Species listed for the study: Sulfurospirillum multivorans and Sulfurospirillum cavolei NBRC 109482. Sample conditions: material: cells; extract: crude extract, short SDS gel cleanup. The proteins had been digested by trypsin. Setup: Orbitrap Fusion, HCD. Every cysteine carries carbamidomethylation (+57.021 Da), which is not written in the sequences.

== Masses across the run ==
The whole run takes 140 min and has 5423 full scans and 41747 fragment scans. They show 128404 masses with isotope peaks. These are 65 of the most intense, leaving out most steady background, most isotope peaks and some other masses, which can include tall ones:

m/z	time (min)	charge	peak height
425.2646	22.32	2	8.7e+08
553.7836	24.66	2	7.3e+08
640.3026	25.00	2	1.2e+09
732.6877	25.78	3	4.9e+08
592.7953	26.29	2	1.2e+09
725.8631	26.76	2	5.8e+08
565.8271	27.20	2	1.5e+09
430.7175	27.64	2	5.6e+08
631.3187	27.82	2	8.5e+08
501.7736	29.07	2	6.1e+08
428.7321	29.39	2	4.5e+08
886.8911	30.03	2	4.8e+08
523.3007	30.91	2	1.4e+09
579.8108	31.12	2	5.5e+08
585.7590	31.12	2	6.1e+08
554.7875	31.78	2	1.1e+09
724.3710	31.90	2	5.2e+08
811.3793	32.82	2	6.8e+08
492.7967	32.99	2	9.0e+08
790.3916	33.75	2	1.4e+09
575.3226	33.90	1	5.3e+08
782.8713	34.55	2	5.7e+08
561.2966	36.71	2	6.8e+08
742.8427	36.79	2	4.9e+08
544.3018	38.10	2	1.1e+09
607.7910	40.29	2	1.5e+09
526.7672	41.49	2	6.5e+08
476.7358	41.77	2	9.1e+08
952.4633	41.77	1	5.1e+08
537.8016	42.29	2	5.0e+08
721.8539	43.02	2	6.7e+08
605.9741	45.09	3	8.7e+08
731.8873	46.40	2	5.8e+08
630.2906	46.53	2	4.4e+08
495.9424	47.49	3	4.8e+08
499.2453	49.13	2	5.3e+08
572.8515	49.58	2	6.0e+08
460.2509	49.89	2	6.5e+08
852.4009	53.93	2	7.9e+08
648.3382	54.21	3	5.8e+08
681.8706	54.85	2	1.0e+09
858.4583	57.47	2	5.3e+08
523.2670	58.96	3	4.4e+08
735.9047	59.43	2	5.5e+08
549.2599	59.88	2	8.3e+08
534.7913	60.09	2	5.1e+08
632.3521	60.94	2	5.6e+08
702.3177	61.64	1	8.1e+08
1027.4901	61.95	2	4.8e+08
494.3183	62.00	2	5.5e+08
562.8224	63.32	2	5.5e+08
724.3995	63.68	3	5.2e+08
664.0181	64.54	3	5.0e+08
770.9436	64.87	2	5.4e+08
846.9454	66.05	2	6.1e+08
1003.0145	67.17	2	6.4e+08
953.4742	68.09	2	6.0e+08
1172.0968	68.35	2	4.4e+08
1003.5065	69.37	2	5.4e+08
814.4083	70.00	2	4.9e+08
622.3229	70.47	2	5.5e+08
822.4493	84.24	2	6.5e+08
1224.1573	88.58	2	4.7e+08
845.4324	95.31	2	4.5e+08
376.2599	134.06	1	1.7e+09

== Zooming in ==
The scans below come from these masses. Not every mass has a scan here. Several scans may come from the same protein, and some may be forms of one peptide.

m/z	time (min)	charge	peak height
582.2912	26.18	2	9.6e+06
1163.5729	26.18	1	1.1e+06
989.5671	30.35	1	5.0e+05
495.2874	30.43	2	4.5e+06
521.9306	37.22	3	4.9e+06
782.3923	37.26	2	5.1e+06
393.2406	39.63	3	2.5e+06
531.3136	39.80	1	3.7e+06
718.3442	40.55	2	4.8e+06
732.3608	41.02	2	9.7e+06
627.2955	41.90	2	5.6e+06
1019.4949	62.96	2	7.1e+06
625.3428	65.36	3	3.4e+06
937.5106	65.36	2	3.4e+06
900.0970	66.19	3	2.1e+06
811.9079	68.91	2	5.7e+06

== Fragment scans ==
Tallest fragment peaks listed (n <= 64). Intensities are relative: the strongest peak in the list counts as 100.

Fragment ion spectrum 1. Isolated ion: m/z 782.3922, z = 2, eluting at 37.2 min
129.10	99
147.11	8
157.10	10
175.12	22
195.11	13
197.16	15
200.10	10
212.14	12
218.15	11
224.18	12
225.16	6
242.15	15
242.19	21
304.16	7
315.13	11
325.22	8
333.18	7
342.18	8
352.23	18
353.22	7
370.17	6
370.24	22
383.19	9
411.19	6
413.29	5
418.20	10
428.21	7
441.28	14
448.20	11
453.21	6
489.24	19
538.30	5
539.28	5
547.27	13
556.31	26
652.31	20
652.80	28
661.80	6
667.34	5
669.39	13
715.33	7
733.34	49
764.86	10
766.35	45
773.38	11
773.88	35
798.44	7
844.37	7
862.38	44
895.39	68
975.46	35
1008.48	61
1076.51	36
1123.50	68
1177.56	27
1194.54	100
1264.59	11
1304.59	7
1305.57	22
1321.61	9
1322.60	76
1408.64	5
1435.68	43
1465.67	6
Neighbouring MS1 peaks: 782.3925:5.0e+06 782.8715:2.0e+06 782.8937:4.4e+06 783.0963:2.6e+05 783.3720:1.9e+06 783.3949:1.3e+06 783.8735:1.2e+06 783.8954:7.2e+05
Ion assignments: y1 = 175.12 | internal QA = 200.10 | b2-H2O = 224.18 | b2-NH3 = 225.16 | internal LQ = 242.15 | b2 = 242.19 | y2 = 304.16 | internal QAD = 315.13 | b3-H2O = 352.23 | b3-NH3 = 353.22 | b3 = 370.24 | a4 = 413.29 | y3 = 418.20 | internal LQAD = 428.21 | b4 = 441.28 | y7^2 = 448.20 | y4 = 489.24 | b5-H2O = 538.30 | b5-NH3 = 539.28 | b5 = 556.31 | y5 = 652.31 | y11-H2O^2 = 652.80 | y11^2 = 661.80 | b6 = 669.39 | y6 = 766.35 | prec-H2O^2 = 773.38 | prec-NH3^2 = 773.88 | b7 = 798.44 | y7 = 895.39 | y8 = 1008.48 | y9 = 1123.50 | y10 = 1194.54 | y11-H2O = 1304.59 | y11-NH3 = 1305.57 | y11 = 1322.60 | y12 = 1435.68
Possible peptides:
#1 KLQADIENYANER	very strong
Source protein: Molybdenum-binding regulatory protein (SMUL_2869, A0AA86ANP8)

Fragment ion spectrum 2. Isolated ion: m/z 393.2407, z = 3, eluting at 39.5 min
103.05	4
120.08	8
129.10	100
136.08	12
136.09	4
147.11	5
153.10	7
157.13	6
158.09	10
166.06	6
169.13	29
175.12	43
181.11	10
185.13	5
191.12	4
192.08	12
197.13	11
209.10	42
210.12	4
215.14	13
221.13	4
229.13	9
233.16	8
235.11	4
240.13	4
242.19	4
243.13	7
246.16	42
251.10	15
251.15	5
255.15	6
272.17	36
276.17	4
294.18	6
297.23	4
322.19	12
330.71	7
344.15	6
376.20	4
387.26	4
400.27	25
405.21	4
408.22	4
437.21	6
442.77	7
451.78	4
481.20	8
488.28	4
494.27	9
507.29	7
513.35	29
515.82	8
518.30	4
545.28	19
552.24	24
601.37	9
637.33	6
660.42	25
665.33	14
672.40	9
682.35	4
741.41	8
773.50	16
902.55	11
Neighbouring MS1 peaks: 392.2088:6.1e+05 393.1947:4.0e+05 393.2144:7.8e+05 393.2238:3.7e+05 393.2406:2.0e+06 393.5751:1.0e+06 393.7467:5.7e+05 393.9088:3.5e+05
Ion assignments: immonium F = 120.08 | y1-NH3 = 158.09 | y1 = 175.12 | y2-NH3 = 255.15 | y2 = 272.17 | b2 = 276.17 | y5^2 = 330.71 | y6^2 = 387.26 | y3 = 400.27 | b3 = 405.21 | y7-H2O^2 = 442.77 | y7^2 = 451.78 | y4 = 513.35 | y8^2 = 515.82 | b4 = 518.30 | y5 = 660.42 | y6 = 773.50 | y7 = 902.55
Possible peptides:
#1 FKELFLKPR	very strong
Source protein: Molybdenum-binding regulatory protein (SMUL_2869, A0AA86ANP8)

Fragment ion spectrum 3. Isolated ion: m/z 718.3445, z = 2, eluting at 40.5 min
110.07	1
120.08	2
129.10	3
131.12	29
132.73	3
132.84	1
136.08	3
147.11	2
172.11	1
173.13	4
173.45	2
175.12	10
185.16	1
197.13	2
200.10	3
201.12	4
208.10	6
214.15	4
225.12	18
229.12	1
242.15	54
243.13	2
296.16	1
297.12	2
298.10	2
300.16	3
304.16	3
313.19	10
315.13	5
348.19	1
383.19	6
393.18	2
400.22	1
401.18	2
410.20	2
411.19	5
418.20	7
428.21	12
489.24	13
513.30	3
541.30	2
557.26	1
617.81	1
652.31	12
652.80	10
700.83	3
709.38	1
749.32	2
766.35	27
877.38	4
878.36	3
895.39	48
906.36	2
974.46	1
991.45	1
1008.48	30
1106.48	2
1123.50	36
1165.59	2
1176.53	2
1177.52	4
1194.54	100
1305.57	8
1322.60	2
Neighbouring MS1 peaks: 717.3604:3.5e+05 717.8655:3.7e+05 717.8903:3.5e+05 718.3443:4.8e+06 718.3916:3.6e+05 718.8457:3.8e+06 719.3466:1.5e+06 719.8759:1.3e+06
Against scan 1, the neutral mass is about 128.10 Da lighter. Shared peaks include that scan's y4, y5, y6, y7, y8, y9, y10 and y11. Shifted by that mass: that scan's b3 to 242.15 (b2 here), b4 to 313.19 (b3 here), b5 to 428.21 (b4 here), b6 to 541.30 (b5 here).
Ion assignments: immonium Y = 136.08 | internal QA-CO = 172.11 | y1 = 175.12 | internal QA = 200.10 | internal DI-CO = 201.12 | a2 = 214.15 | b2-NH3 = 225.12 | internal DI = 229.12 | b2 = 242.15 | internal IE = 243.13 | b3-NH3 = 296.16 | internal ADI = 300.16 | y2 = 304.16 | b3 = 313.19 | internal QAD = 315.13 | a4 = 400.22 | y3-NH3 = 401.18 | b4-H2O = 410.20 | b4-NH3 = 411.19 | y3 = 418.20 | b4 = 428.21 | y4 = 489.24 | a5 = 513.30 | b5 = 541.30 | y5 = 652.31 | y11-H2O^2 = 652.80 | y6-NH3 = 749.32 | y6 = 766.35 | y7-H2O = 877.38 | y7-NH3 = 878.36 | y7 = 895.39 | y8-NH3 = 991.45 | y8 = 1008.48 | y9-NH3 = 1106.48 | y9 = 1123.50 | y10-H2O = 1176.53 | y10-NH3 = 1177.52 | y10 = 1194.54 | y11-NH3 = 1305.57 | y11 = 1322.60
Possible peptides:
#1 LQADIENYANER	very strong
Source protein: Molybdenum-binding regulatory protein (SMUL_2869, A0AA86ANP8)

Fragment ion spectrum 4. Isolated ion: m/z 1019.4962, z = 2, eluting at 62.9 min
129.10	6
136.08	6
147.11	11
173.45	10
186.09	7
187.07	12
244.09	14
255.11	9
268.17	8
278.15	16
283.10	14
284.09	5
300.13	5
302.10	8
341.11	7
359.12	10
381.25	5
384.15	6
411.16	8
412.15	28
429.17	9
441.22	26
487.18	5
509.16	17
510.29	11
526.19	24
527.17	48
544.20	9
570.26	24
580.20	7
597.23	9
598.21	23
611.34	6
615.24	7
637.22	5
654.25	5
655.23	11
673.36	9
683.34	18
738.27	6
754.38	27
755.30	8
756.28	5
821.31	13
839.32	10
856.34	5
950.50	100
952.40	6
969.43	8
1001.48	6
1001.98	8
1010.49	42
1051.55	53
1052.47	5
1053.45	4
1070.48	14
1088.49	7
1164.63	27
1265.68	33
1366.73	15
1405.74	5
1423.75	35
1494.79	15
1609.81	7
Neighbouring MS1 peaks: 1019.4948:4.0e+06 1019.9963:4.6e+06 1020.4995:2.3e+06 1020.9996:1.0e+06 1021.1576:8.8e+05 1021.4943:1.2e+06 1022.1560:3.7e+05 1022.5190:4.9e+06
Ion assignments: y1-H2O = 129.10 | immonium Y = 136.08 | y1 = 147.11 | b2 = 186.09 | internal GE = 187.07 | internal GGE = 244.09 | internal PVA = 268.17 | y2 = 278.15 | b4-NH3 = 283.10 | internal GED-H2O = 284.09 | b4 = 300.13 | internal GED = 302.10 | internal GGED = 359.12 | internal PVAL = 381.25 | b5-H2O = 411.16 | b5-NH3 = 412.15 | b5 = 429.17 | y3 = 441.22 | internal PVALE = 510.29 | b6-H2O = 526.19 | b6-NH3 = 527.17 | b6 = 544.20 | y4 = 570.26 | b7-H2O = 597.23 | b7-NH3 = 598.21 | b7 = 615.24 | b8-H2O = 654.25 | b8-NH3 = 655.23 | internal PVALEY = 673.36 | y5 = 683.34 | y6 = 754.38 | b9-H2O = 755.30 | b9-NH3 = 756.28 | b10-H2O = 856.34 | y8 = 950.50 | b11-H2O = 969.43 | prec-H2O^2 = 1010.49 | y9 = 1051.55 | b12-H2O = 1070.48 | b12 = 1088.49 | y10 = 1164.63 | y11 = 1265.68 | y12 = 1366.73 | y13-H2O = 1405.74 | y13 = 1423.75 | y14 = 1494.79 | y15 = 1609.81
Possible peptides:
#1 QGGGEDAGTTLTPVALEYMK	very strong
Source protein: Molybdenum-binding regulatory protein (SMUL_2869, A0AA86ANP8)

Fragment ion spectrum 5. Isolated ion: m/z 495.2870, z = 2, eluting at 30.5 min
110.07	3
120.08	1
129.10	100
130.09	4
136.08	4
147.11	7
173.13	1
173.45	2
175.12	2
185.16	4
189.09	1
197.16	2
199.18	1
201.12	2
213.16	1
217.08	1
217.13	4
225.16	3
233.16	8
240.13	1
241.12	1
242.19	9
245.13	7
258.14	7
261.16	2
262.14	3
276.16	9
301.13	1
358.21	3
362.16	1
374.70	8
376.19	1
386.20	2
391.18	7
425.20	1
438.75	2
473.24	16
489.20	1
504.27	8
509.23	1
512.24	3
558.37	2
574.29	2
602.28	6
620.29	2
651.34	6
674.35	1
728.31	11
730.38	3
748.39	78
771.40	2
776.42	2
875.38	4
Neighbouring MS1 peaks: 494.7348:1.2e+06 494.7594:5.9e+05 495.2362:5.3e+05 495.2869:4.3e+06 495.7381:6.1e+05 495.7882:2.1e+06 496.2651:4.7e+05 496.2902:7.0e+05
Ion assignments: immonium F = 120.08 | y1-H2O = 129.10 | y1-NH3 = 130.09 | y1 = 147.11 | internal PF-CO = 217.13 | b2-NH3 = 225.16 | b2 = 242.19 | internal PF = 245.13 | y2-H2O = 258.14 | y2 = 276.16 | internal PFL = 358.21 | y6^2 = 374.70 | internal FLD = 376.19 | y3 = 391.18 | y7^2 = 438.75 | internal PFLD = 473.24 | y4 = 504.27 | internal PFLDE = 602.28 | y5 = 651.34 | y6-H2O = 730.38 | y6 = 748.39
Possible peptides:
#1 LKPFLDEK	very strong
Source protein: Molybdenum-binding regulatory protein (SMUL_2869, A0AA86ANP8)
Likely interfering peptide: LFSESYDK (2+, m/z 494.73): b2 = 261.16 | y2 = 262.14 | y3 = 425.20 | y4 = 512.24 | y6 = 728.31 | y7 = 875.38

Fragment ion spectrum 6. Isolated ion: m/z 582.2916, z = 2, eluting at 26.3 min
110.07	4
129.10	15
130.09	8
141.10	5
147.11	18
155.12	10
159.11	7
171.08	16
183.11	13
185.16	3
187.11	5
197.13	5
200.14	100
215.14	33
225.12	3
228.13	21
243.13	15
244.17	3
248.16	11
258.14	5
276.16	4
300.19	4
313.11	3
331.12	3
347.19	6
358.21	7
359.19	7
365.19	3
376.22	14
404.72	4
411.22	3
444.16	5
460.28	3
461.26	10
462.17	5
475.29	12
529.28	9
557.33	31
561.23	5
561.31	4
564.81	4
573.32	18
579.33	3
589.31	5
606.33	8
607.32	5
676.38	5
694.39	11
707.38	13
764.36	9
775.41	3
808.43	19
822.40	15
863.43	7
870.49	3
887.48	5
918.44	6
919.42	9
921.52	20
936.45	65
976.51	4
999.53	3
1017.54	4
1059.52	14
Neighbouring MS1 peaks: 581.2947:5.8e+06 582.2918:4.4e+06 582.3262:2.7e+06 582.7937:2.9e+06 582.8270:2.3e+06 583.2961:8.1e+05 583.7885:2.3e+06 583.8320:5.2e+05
Ion assignments: y1-H2O = 129.10 | y1-NH3 = 130.09 | y1 = 147.11 | a2 = 200.14 | b2 = 228.13 | y2 = 248.16 | internal NDT-H2O = 313.11 | internal NDT = 331.12 | y3-H2O = 358.21 | y3-NH3 = 359.19 | y3 = 376.22 | internal NDTM = 462.17 | y4 = 475.29 | y5 = 606.33 | y6 = 707.38 | y7 = 822.40 | y8-H2O = 918.44 | y8-NH3 = 919.42 | y8 = 936.45
Possible peptides:
#1 NINDTMVQTK	very strong
Source protein: Molybdenum-binding regulatory protein (SMUL_2869, A0AA86ANP8)
Likely interfering peptide: EIINHPLAEK (2+, m/z 582.33): b2 = 243.13 | y2 = 276.16 | y3 = 347.19 | y4 = 460.28 | y5 = 557.33 | b5 = 607.32 | y6 = 694.39 | y7 = 808.43 | y8 = 921.52 | b9 = 1017.54

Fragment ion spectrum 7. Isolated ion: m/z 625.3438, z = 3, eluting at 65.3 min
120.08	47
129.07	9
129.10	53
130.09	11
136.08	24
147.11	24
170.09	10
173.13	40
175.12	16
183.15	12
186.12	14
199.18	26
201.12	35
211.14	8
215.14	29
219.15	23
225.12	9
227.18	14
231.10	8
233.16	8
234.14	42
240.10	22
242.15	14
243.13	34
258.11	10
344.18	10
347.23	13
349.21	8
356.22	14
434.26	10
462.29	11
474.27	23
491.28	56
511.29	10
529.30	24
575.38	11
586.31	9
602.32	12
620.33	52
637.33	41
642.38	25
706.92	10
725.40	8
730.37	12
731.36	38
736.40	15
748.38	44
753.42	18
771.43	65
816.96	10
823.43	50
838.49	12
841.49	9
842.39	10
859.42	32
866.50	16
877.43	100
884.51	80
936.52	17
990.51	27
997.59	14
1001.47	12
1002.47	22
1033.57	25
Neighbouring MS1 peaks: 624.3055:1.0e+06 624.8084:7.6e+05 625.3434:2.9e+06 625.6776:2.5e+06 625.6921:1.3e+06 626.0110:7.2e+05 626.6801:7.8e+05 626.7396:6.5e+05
Ion assignments: y1-H2O = 129.10 | y1-NH3 = 130.09 | y1 = 147.11 | internal SI-CO = 173.13 | b2 = 186.12 | internal IL-CO = 199.18 | internal SI = 201.12 | internal EI-CO = 215.14 | internal EI-H2O = 225.12 | internal IL = 227.18 | internal TE = 231.10 | y2 = 234.14 | internal EQ-H2O = 240.10 | internal EI = 243.13 | internal EQ = 258.11 | internal TEI = 344.18 | y3 = 347.23 | internal EIL = 356.22 | y4 = 434.26 | y5 = 491.28 | b5-H2O = 511.29 | b5 = 529.30 | y6-H2O = 602.32 | y6 = 620.33 | b6 = 642.38 | y7-H2O = 730.37 | y7-NH3 = 731.36 | y7 = 748.38 | b7-H2O = 753.42 | b7 = 771.43 | y8-H2O = 859.42 | b8-H2O = 866.50 | y8 = 877.43 | b8 = 884.51 | y9 = 990.51 | b9 = 997.59
Possible peptides:
#1 GKTEILELIEQEGSISK	very strong
Source protein: Molybdenum-binding regulatory protein (SMUL_2869, A0AA86ANP8)

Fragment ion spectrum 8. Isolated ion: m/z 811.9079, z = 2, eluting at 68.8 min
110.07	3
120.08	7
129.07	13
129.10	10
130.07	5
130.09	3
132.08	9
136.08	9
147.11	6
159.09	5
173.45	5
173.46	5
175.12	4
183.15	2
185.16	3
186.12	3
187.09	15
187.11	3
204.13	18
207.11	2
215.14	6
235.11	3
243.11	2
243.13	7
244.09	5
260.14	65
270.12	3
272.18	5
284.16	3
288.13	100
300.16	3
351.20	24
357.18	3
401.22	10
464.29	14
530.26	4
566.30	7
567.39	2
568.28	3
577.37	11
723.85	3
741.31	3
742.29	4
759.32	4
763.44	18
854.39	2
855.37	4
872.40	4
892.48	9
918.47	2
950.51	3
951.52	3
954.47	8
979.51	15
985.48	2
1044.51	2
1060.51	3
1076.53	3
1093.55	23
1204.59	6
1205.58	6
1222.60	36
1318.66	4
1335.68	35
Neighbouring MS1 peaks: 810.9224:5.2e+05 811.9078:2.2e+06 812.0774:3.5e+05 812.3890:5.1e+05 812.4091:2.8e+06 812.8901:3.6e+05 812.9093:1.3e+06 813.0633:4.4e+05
Ion assignments: immonium F = 120.08 | y1-H2O = 129.10 | y1-NH3 = 130.09 | y1 = 147.11 | immonium W = 159.09 | y2-H2O = 186.12 | y2-NH3 = 187.11 | y2 = 204.13 | internal IE-CO = 215.14 | internal IE = 243.13 | internal EN = 244.09 | a2 = 260.14 | b2-H2O = 270.12 | b2 = 288.13 | internal GEL = 300.16 | y3 = 351.20 | internal IEN = 357.18 | b3 = 401.22 | y4 = 464.29 | b4 = 530.26 | y5 = 577.37 | y7 = 763.44 | y8 = 892.48 | y9 = 979.51 | y10-NH3 = 1076.53 | y10 = 1093.55 | y11-H2O = 1204.59 | y11-NH3 = 1205.58 | y11 = 1222.60 | y12-NH3 = 1318.66 | y12 = 1335.68
Possible peptides:
#1 TWIENSEGELLFGK	very strong
Source protein: Molybdenum-binding regulatory protein (SMUL_2869, A0AA86ANP8)

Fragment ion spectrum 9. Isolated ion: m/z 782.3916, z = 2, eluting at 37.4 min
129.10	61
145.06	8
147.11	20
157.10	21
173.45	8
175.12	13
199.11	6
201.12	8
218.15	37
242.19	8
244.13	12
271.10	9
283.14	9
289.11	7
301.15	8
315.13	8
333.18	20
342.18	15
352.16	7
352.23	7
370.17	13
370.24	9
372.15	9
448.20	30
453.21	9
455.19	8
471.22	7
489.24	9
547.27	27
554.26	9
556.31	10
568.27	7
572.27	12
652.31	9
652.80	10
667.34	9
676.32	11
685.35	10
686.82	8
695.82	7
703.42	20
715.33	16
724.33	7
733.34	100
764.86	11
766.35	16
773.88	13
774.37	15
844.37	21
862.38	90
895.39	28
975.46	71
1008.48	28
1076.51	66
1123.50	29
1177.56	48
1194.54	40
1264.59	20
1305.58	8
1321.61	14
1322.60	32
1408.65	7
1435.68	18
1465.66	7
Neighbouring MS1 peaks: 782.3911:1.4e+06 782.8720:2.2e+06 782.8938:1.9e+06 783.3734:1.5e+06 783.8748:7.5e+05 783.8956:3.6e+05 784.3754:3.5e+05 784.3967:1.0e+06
Same precursor as scan 1 and at about the same time. The peaks in common include that scan's y6, y7, y7^2, y8, y9, y10, y11 and y12.
Ion assignments: y1 = 175.12 | b2 = 242.19 | internal QAD = 315.13 | b3-H2O = 352.23 | b3 = 370.24 | y7^2 = 448.20 | y4 = 489.24 | b5 = 556.31 | y5 = 652.31 | y11-H2O^2 = 652.80 | b12-NH3^2 = 686.82 | y6 = 766.35 | prec-NH3^2 = 773.88 | y7 = 895.39 | y8 = 1008.48 | y9 = 1123.50 | y10 = 1194.54 | y11-NH3 = 1305.58 | y11 = 1322.60 | y12 = 1435.68
Possible peptides:
#1 KLQADIENYANER	very strong
Source protein: Molybdenum-binding regulatory protein (SMUL_2869, A0AA86ANP8)

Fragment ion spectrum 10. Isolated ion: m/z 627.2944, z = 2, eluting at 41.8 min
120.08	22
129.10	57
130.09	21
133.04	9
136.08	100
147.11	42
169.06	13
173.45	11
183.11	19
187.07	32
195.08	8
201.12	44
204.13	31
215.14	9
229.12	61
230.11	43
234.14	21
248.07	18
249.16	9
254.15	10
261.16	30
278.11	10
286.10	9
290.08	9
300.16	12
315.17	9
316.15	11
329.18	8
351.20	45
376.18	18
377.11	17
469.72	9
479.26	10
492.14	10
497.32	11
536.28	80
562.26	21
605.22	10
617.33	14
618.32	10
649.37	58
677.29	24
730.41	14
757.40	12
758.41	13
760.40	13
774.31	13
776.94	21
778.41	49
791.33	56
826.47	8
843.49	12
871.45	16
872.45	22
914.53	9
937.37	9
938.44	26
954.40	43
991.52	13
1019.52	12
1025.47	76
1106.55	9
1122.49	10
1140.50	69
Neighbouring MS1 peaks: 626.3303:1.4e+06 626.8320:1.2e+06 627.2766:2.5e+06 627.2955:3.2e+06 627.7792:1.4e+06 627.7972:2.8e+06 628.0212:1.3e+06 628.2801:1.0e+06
Ion assignments: immonium F = 120.08 | y1-H2O = 129.10 | y1-NH3 = 130.09 | immonium C(cam) = 133.04 | y1 = 147.11 | a2 = 201.12 | y2 = 204.13 | b2 = 229.12 | internal SC = 248.07 | internal CE = 290.08 | b3 = 316.15 | y3 = 351.20 | internal SCE = 377.11 | y8^2 = 469.72 | y4 = 479.26 | internal DSCE = 492.14 | y5 = 536.28 | b5 = 605.22 | y6 = 649.37 | y7-H2O = 760.40 | y7 = 778.41 | y8 = 938.44 | y9 = 1025.47 | y10-H2O = 1122.49 | y10 = 1140.50
Possible peptides:
#1 IDSCELGQFGK	very strong
Source protein: Molybdenum-binding regulatory protein (SMUL_2869, A0AA86ANP8)
Likely interfering peptide: EGLYNDWDNK (2+, m/z 627.28): b2 = 187.07 | y2 = 261.16 | b3 = 300.16 | y3 = 376.18 | y4 = 562.26 | y5 = 677.29 | y6 = 791.33 | y7 = 954.40

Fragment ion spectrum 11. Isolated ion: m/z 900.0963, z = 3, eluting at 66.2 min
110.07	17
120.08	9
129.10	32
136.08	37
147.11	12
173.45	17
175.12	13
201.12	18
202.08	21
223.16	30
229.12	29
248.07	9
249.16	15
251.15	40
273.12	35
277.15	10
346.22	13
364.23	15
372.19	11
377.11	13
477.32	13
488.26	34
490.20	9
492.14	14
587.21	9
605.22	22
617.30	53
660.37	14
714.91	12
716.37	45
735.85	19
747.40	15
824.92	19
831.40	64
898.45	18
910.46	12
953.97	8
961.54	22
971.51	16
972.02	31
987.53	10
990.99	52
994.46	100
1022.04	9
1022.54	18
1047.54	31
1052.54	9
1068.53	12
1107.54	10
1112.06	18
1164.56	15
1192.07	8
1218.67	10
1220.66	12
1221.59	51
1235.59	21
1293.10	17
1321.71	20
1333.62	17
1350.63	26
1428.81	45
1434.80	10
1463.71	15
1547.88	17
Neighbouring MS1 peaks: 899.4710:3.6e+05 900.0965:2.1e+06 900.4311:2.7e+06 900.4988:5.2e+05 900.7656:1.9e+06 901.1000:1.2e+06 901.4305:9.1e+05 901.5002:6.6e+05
Relative to scan 10, the neutral mass is about 1444.69 Da heavier. Recurring here: that scan's b2 and b5. Shifted by that mass, divided by the ion's charge: that scan's y8^2 to 1192.07 (y21^2 here).
Ion assignments: immonium F = 120.08 | immonium Y = 136.08 | y1 = 175.12 | a2 = 201.12 | b2 = 229.12 | internal SC = 248.07 | internal IY-CO = 249.16 | internal IY = 277.15 | internal SCE = 377.11 | y4 = 488.26 | internal SCEL = 490.20 | internal DSCE = 492.14 | b5-H2O = 587.21 | b5 = 605.22 | y5 = 617.30 | y6 = 716.37 | y15^2 = 824.92 | y7 = 831.40 | y16^2 = 898.45 | y17-NH3^2 = 953.97 | y18^2 = 990.99 | y8 = 994.46 | y19^2 = 1047.54 | y9 = 1107.54 | y20^2 = 1112.06 | y10 = 1164.56 | y21^2 = 1192.07 | y11 = 1221.59 | y23^2 = 1293.10 | y12 = 1350.63 | y13 = 1463.71
Possible peptides:
#1 IDSCELGQFGKLEGGIYDVEAQNR	very strong
Source protein: Molybdenum-binding regulatory protein (SMUL_2869, A0AA86ANP8)
Likely interfering peptide: NSAVPIGTVPIYQALEK (2+, m/z 900.50): y1 = 147.11 | b2 = 202.08 | b3 = 273.12 | b4 = 372.19 | y8 = 961.54 | y11 = 1218.67 | y13 = 1428.81

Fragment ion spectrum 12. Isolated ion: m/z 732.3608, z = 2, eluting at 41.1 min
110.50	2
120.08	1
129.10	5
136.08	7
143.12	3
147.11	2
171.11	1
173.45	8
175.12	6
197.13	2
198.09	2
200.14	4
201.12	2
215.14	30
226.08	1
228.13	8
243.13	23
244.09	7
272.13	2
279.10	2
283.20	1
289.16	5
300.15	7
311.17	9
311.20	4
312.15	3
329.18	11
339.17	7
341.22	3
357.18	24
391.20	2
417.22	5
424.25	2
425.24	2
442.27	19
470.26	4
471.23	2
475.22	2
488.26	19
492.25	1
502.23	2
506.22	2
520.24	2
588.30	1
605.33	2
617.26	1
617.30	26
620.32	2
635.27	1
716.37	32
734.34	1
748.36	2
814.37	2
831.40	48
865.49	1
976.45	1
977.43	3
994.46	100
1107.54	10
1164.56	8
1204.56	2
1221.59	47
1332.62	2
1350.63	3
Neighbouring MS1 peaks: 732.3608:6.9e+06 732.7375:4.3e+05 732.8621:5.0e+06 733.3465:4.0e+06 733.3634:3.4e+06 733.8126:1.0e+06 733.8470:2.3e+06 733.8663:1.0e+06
Compared with scan 11, this peptide measures about 1234.56 Da lighter. The peaks in common include that scan's y5, y6, y7, y8, y9, y10, y11 and y12.
Ion assignments: immonium Y = 136.08 | internal GI-CO = 143.12 | internal GI = 171.11 | y1 = 175.12 | a2 = 215.14 | internal EGG-H2O = 226.08 | internal GGI = 228.13 | b2 = 243.13 | internal EGG = 244.09 | y2-NH3 = 272.13 | internal YD = 279.10 | y2 = 289.16 | b3 = 300.15 | a4 = 329.18 | b4-H2O = 339.17 | b4 = 357.18 | internal GGIY = 391.20 | y3 = 417.22 | a5 = 442.27 | b5 = 470.26 | y4-NH3 = 471.23 | y4 = 488.26 | y5 = 617.30 | y6 = 716.37 | b7 = 748.36 | y7-NH3 = 814.37 | y7 = 831.40 | y8-NH3 = 977.43 | y8 = 994.46 | y9 = 1107.54 | y10 = 1164.56 | y11-NH3 = 1204.56 | y11 = 1221.59 | y12-H2O = 1332.62 | y12 = 1350.63
Possible peptides:
#1 LEGGIYDVEAQNR	very strong
Source protein: Molybdenum-binding regulatory protein (SMUL_2869, A0AA86ANP8)

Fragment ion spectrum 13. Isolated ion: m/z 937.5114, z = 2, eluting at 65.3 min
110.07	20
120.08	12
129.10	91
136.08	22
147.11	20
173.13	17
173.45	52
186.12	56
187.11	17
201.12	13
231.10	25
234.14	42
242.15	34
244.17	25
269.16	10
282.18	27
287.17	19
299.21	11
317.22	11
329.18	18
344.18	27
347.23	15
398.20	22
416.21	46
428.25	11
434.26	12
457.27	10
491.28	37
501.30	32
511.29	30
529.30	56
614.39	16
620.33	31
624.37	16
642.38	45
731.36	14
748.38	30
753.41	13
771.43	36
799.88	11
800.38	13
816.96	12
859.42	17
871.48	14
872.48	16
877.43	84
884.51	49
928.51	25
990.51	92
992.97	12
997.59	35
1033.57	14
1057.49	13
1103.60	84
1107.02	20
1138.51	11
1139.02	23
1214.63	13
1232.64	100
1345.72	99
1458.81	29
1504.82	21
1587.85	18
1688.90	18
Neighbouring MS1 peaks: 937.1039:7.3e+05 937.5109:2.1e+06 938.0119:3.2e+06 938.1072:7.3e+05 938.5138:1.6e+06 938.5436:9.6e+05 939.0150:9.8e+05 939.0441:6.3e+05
Same neutral mass as scan 7, in a different charge state and at about the same time. The peaks in common include scan 7's y2, y3, y4, y5, y6, y7, y8 and y9.
Ion assignments: y1-H2O = 129.10 | y1 = 147.11 | internal SI-CO = 173.13 | b2 = 186.12 | internal SI = 201.12 | internal TE = 231.10 | y2 = 234.14 | b3-H2O = 269.16 | b3 = 287.17 | internal TEI = 344.18 | y3 = 347.23 | b4-H2O = 398.20 | b4 = 416.21 | y4 = 434.26 | internal TEIL = 457.27 | y5 = 491.28 | a5 = 501.30 | b5-H2O = 511.29 | b5 = 529.30 | a6 = 614.39 | y6 = 620.33 | b6-H2O = 624.37 | b6 = 642.38 | y7-NH3 = 731.36 | y7 = 748.38 | b7-H2O = 753.41 | b7 = 771.43 | y8-H2O = 859.42 | y8 = 877.43 | b8 = 884.51 | prec-H2O^2 = 928.51 | y9 = 990.51 | b9 = 997.59 | y10 = 1103.60 | y11-H2O = 1214.63 | y11 = 1232.64 | y12 = 1345.72 | y13 = 1458.81 | y14 = 1587.85 | y15 = 1688.90
Possible peptides:
#1 GKTEILELIEQEGSISK	very strong
Source protein: Molybdenum-binding regulatory protein (SMUL_2869, A0AA86ANP8)

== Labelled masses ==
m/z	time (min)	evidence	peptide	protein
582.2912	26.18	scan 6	NINDTMVQTK	Molybdenum-binding regulatory protein (A0AA86ANP8)
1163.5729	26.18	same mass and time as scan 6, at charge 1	NINDTMVQTK	Molybdenum-binding regulatory protein (A0AA86ANP8)
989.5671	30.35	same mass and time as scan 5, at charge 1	LKPFLDEK	Molybdenum-binding regulatory protein (A0AA86ANP8)
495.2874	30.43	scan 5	LKPFLDEK	Molybdenum-binding regulatory protein (A0AA86ANP8)
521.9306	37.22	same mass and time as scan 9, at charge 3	KLQADIENYANER	Molybdenum-binding regulatory protein (A0AA86ANP8)
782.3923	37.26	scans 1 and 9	KLQADIENYANER	Molybdenum-binding regulatory protein (A0AA86ANP8)
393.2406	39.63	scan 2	FKELFLKPR	Molybdenum-binding regulatory protein (A0AA86ANP8)
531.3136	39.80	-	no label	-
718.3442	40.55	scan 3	LQADIENYANER	Molybdenum-binding regulatory protein (A0AA86ANP8)
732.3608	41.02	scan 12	LEGGIYDVEAQNR	Molybdenum-binding regulatory protein (A0AA86ANP8)
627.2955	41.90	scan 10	IDSCELGQFGK	Molybdenum-binding regulatory protein (A0AA86ANP8)
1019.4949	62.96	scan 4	QGGGEDAGTTLTPVALEYMK	Molybdenum-binding regulatory protein (A0AA86ANP8)
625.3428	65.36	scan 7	GKTEILELIEQEGSISK	Molybdenum-binding regulatory protein (A0AA86ANP8)
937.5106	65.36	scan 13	GKTEILELIEQEGSISK	Molybdenum-binding regulatory protein (A0AA86ANP8)
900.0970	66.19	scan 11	IDSCELGQFGKLEGGIYDVEAQNR	Molybdenum-binding regulatory protein (A0AA86ANP8)
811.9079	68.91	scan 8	TWIENSEGELLFGK	Molybdenum-binding regulatory protein (A0AA86ANP8)

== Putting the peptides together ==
- Scans 1, 2, 3, 4, 5, 6, 7, 8, 9, 10, 11, 12 and 13: 11 peptides of Molybdenum-binding regulatory protein (SMUL_2869, A0AA86ANP8). These scans cover residues 48-79, 132-162, 184-213 and 217-238 of its 245 residues.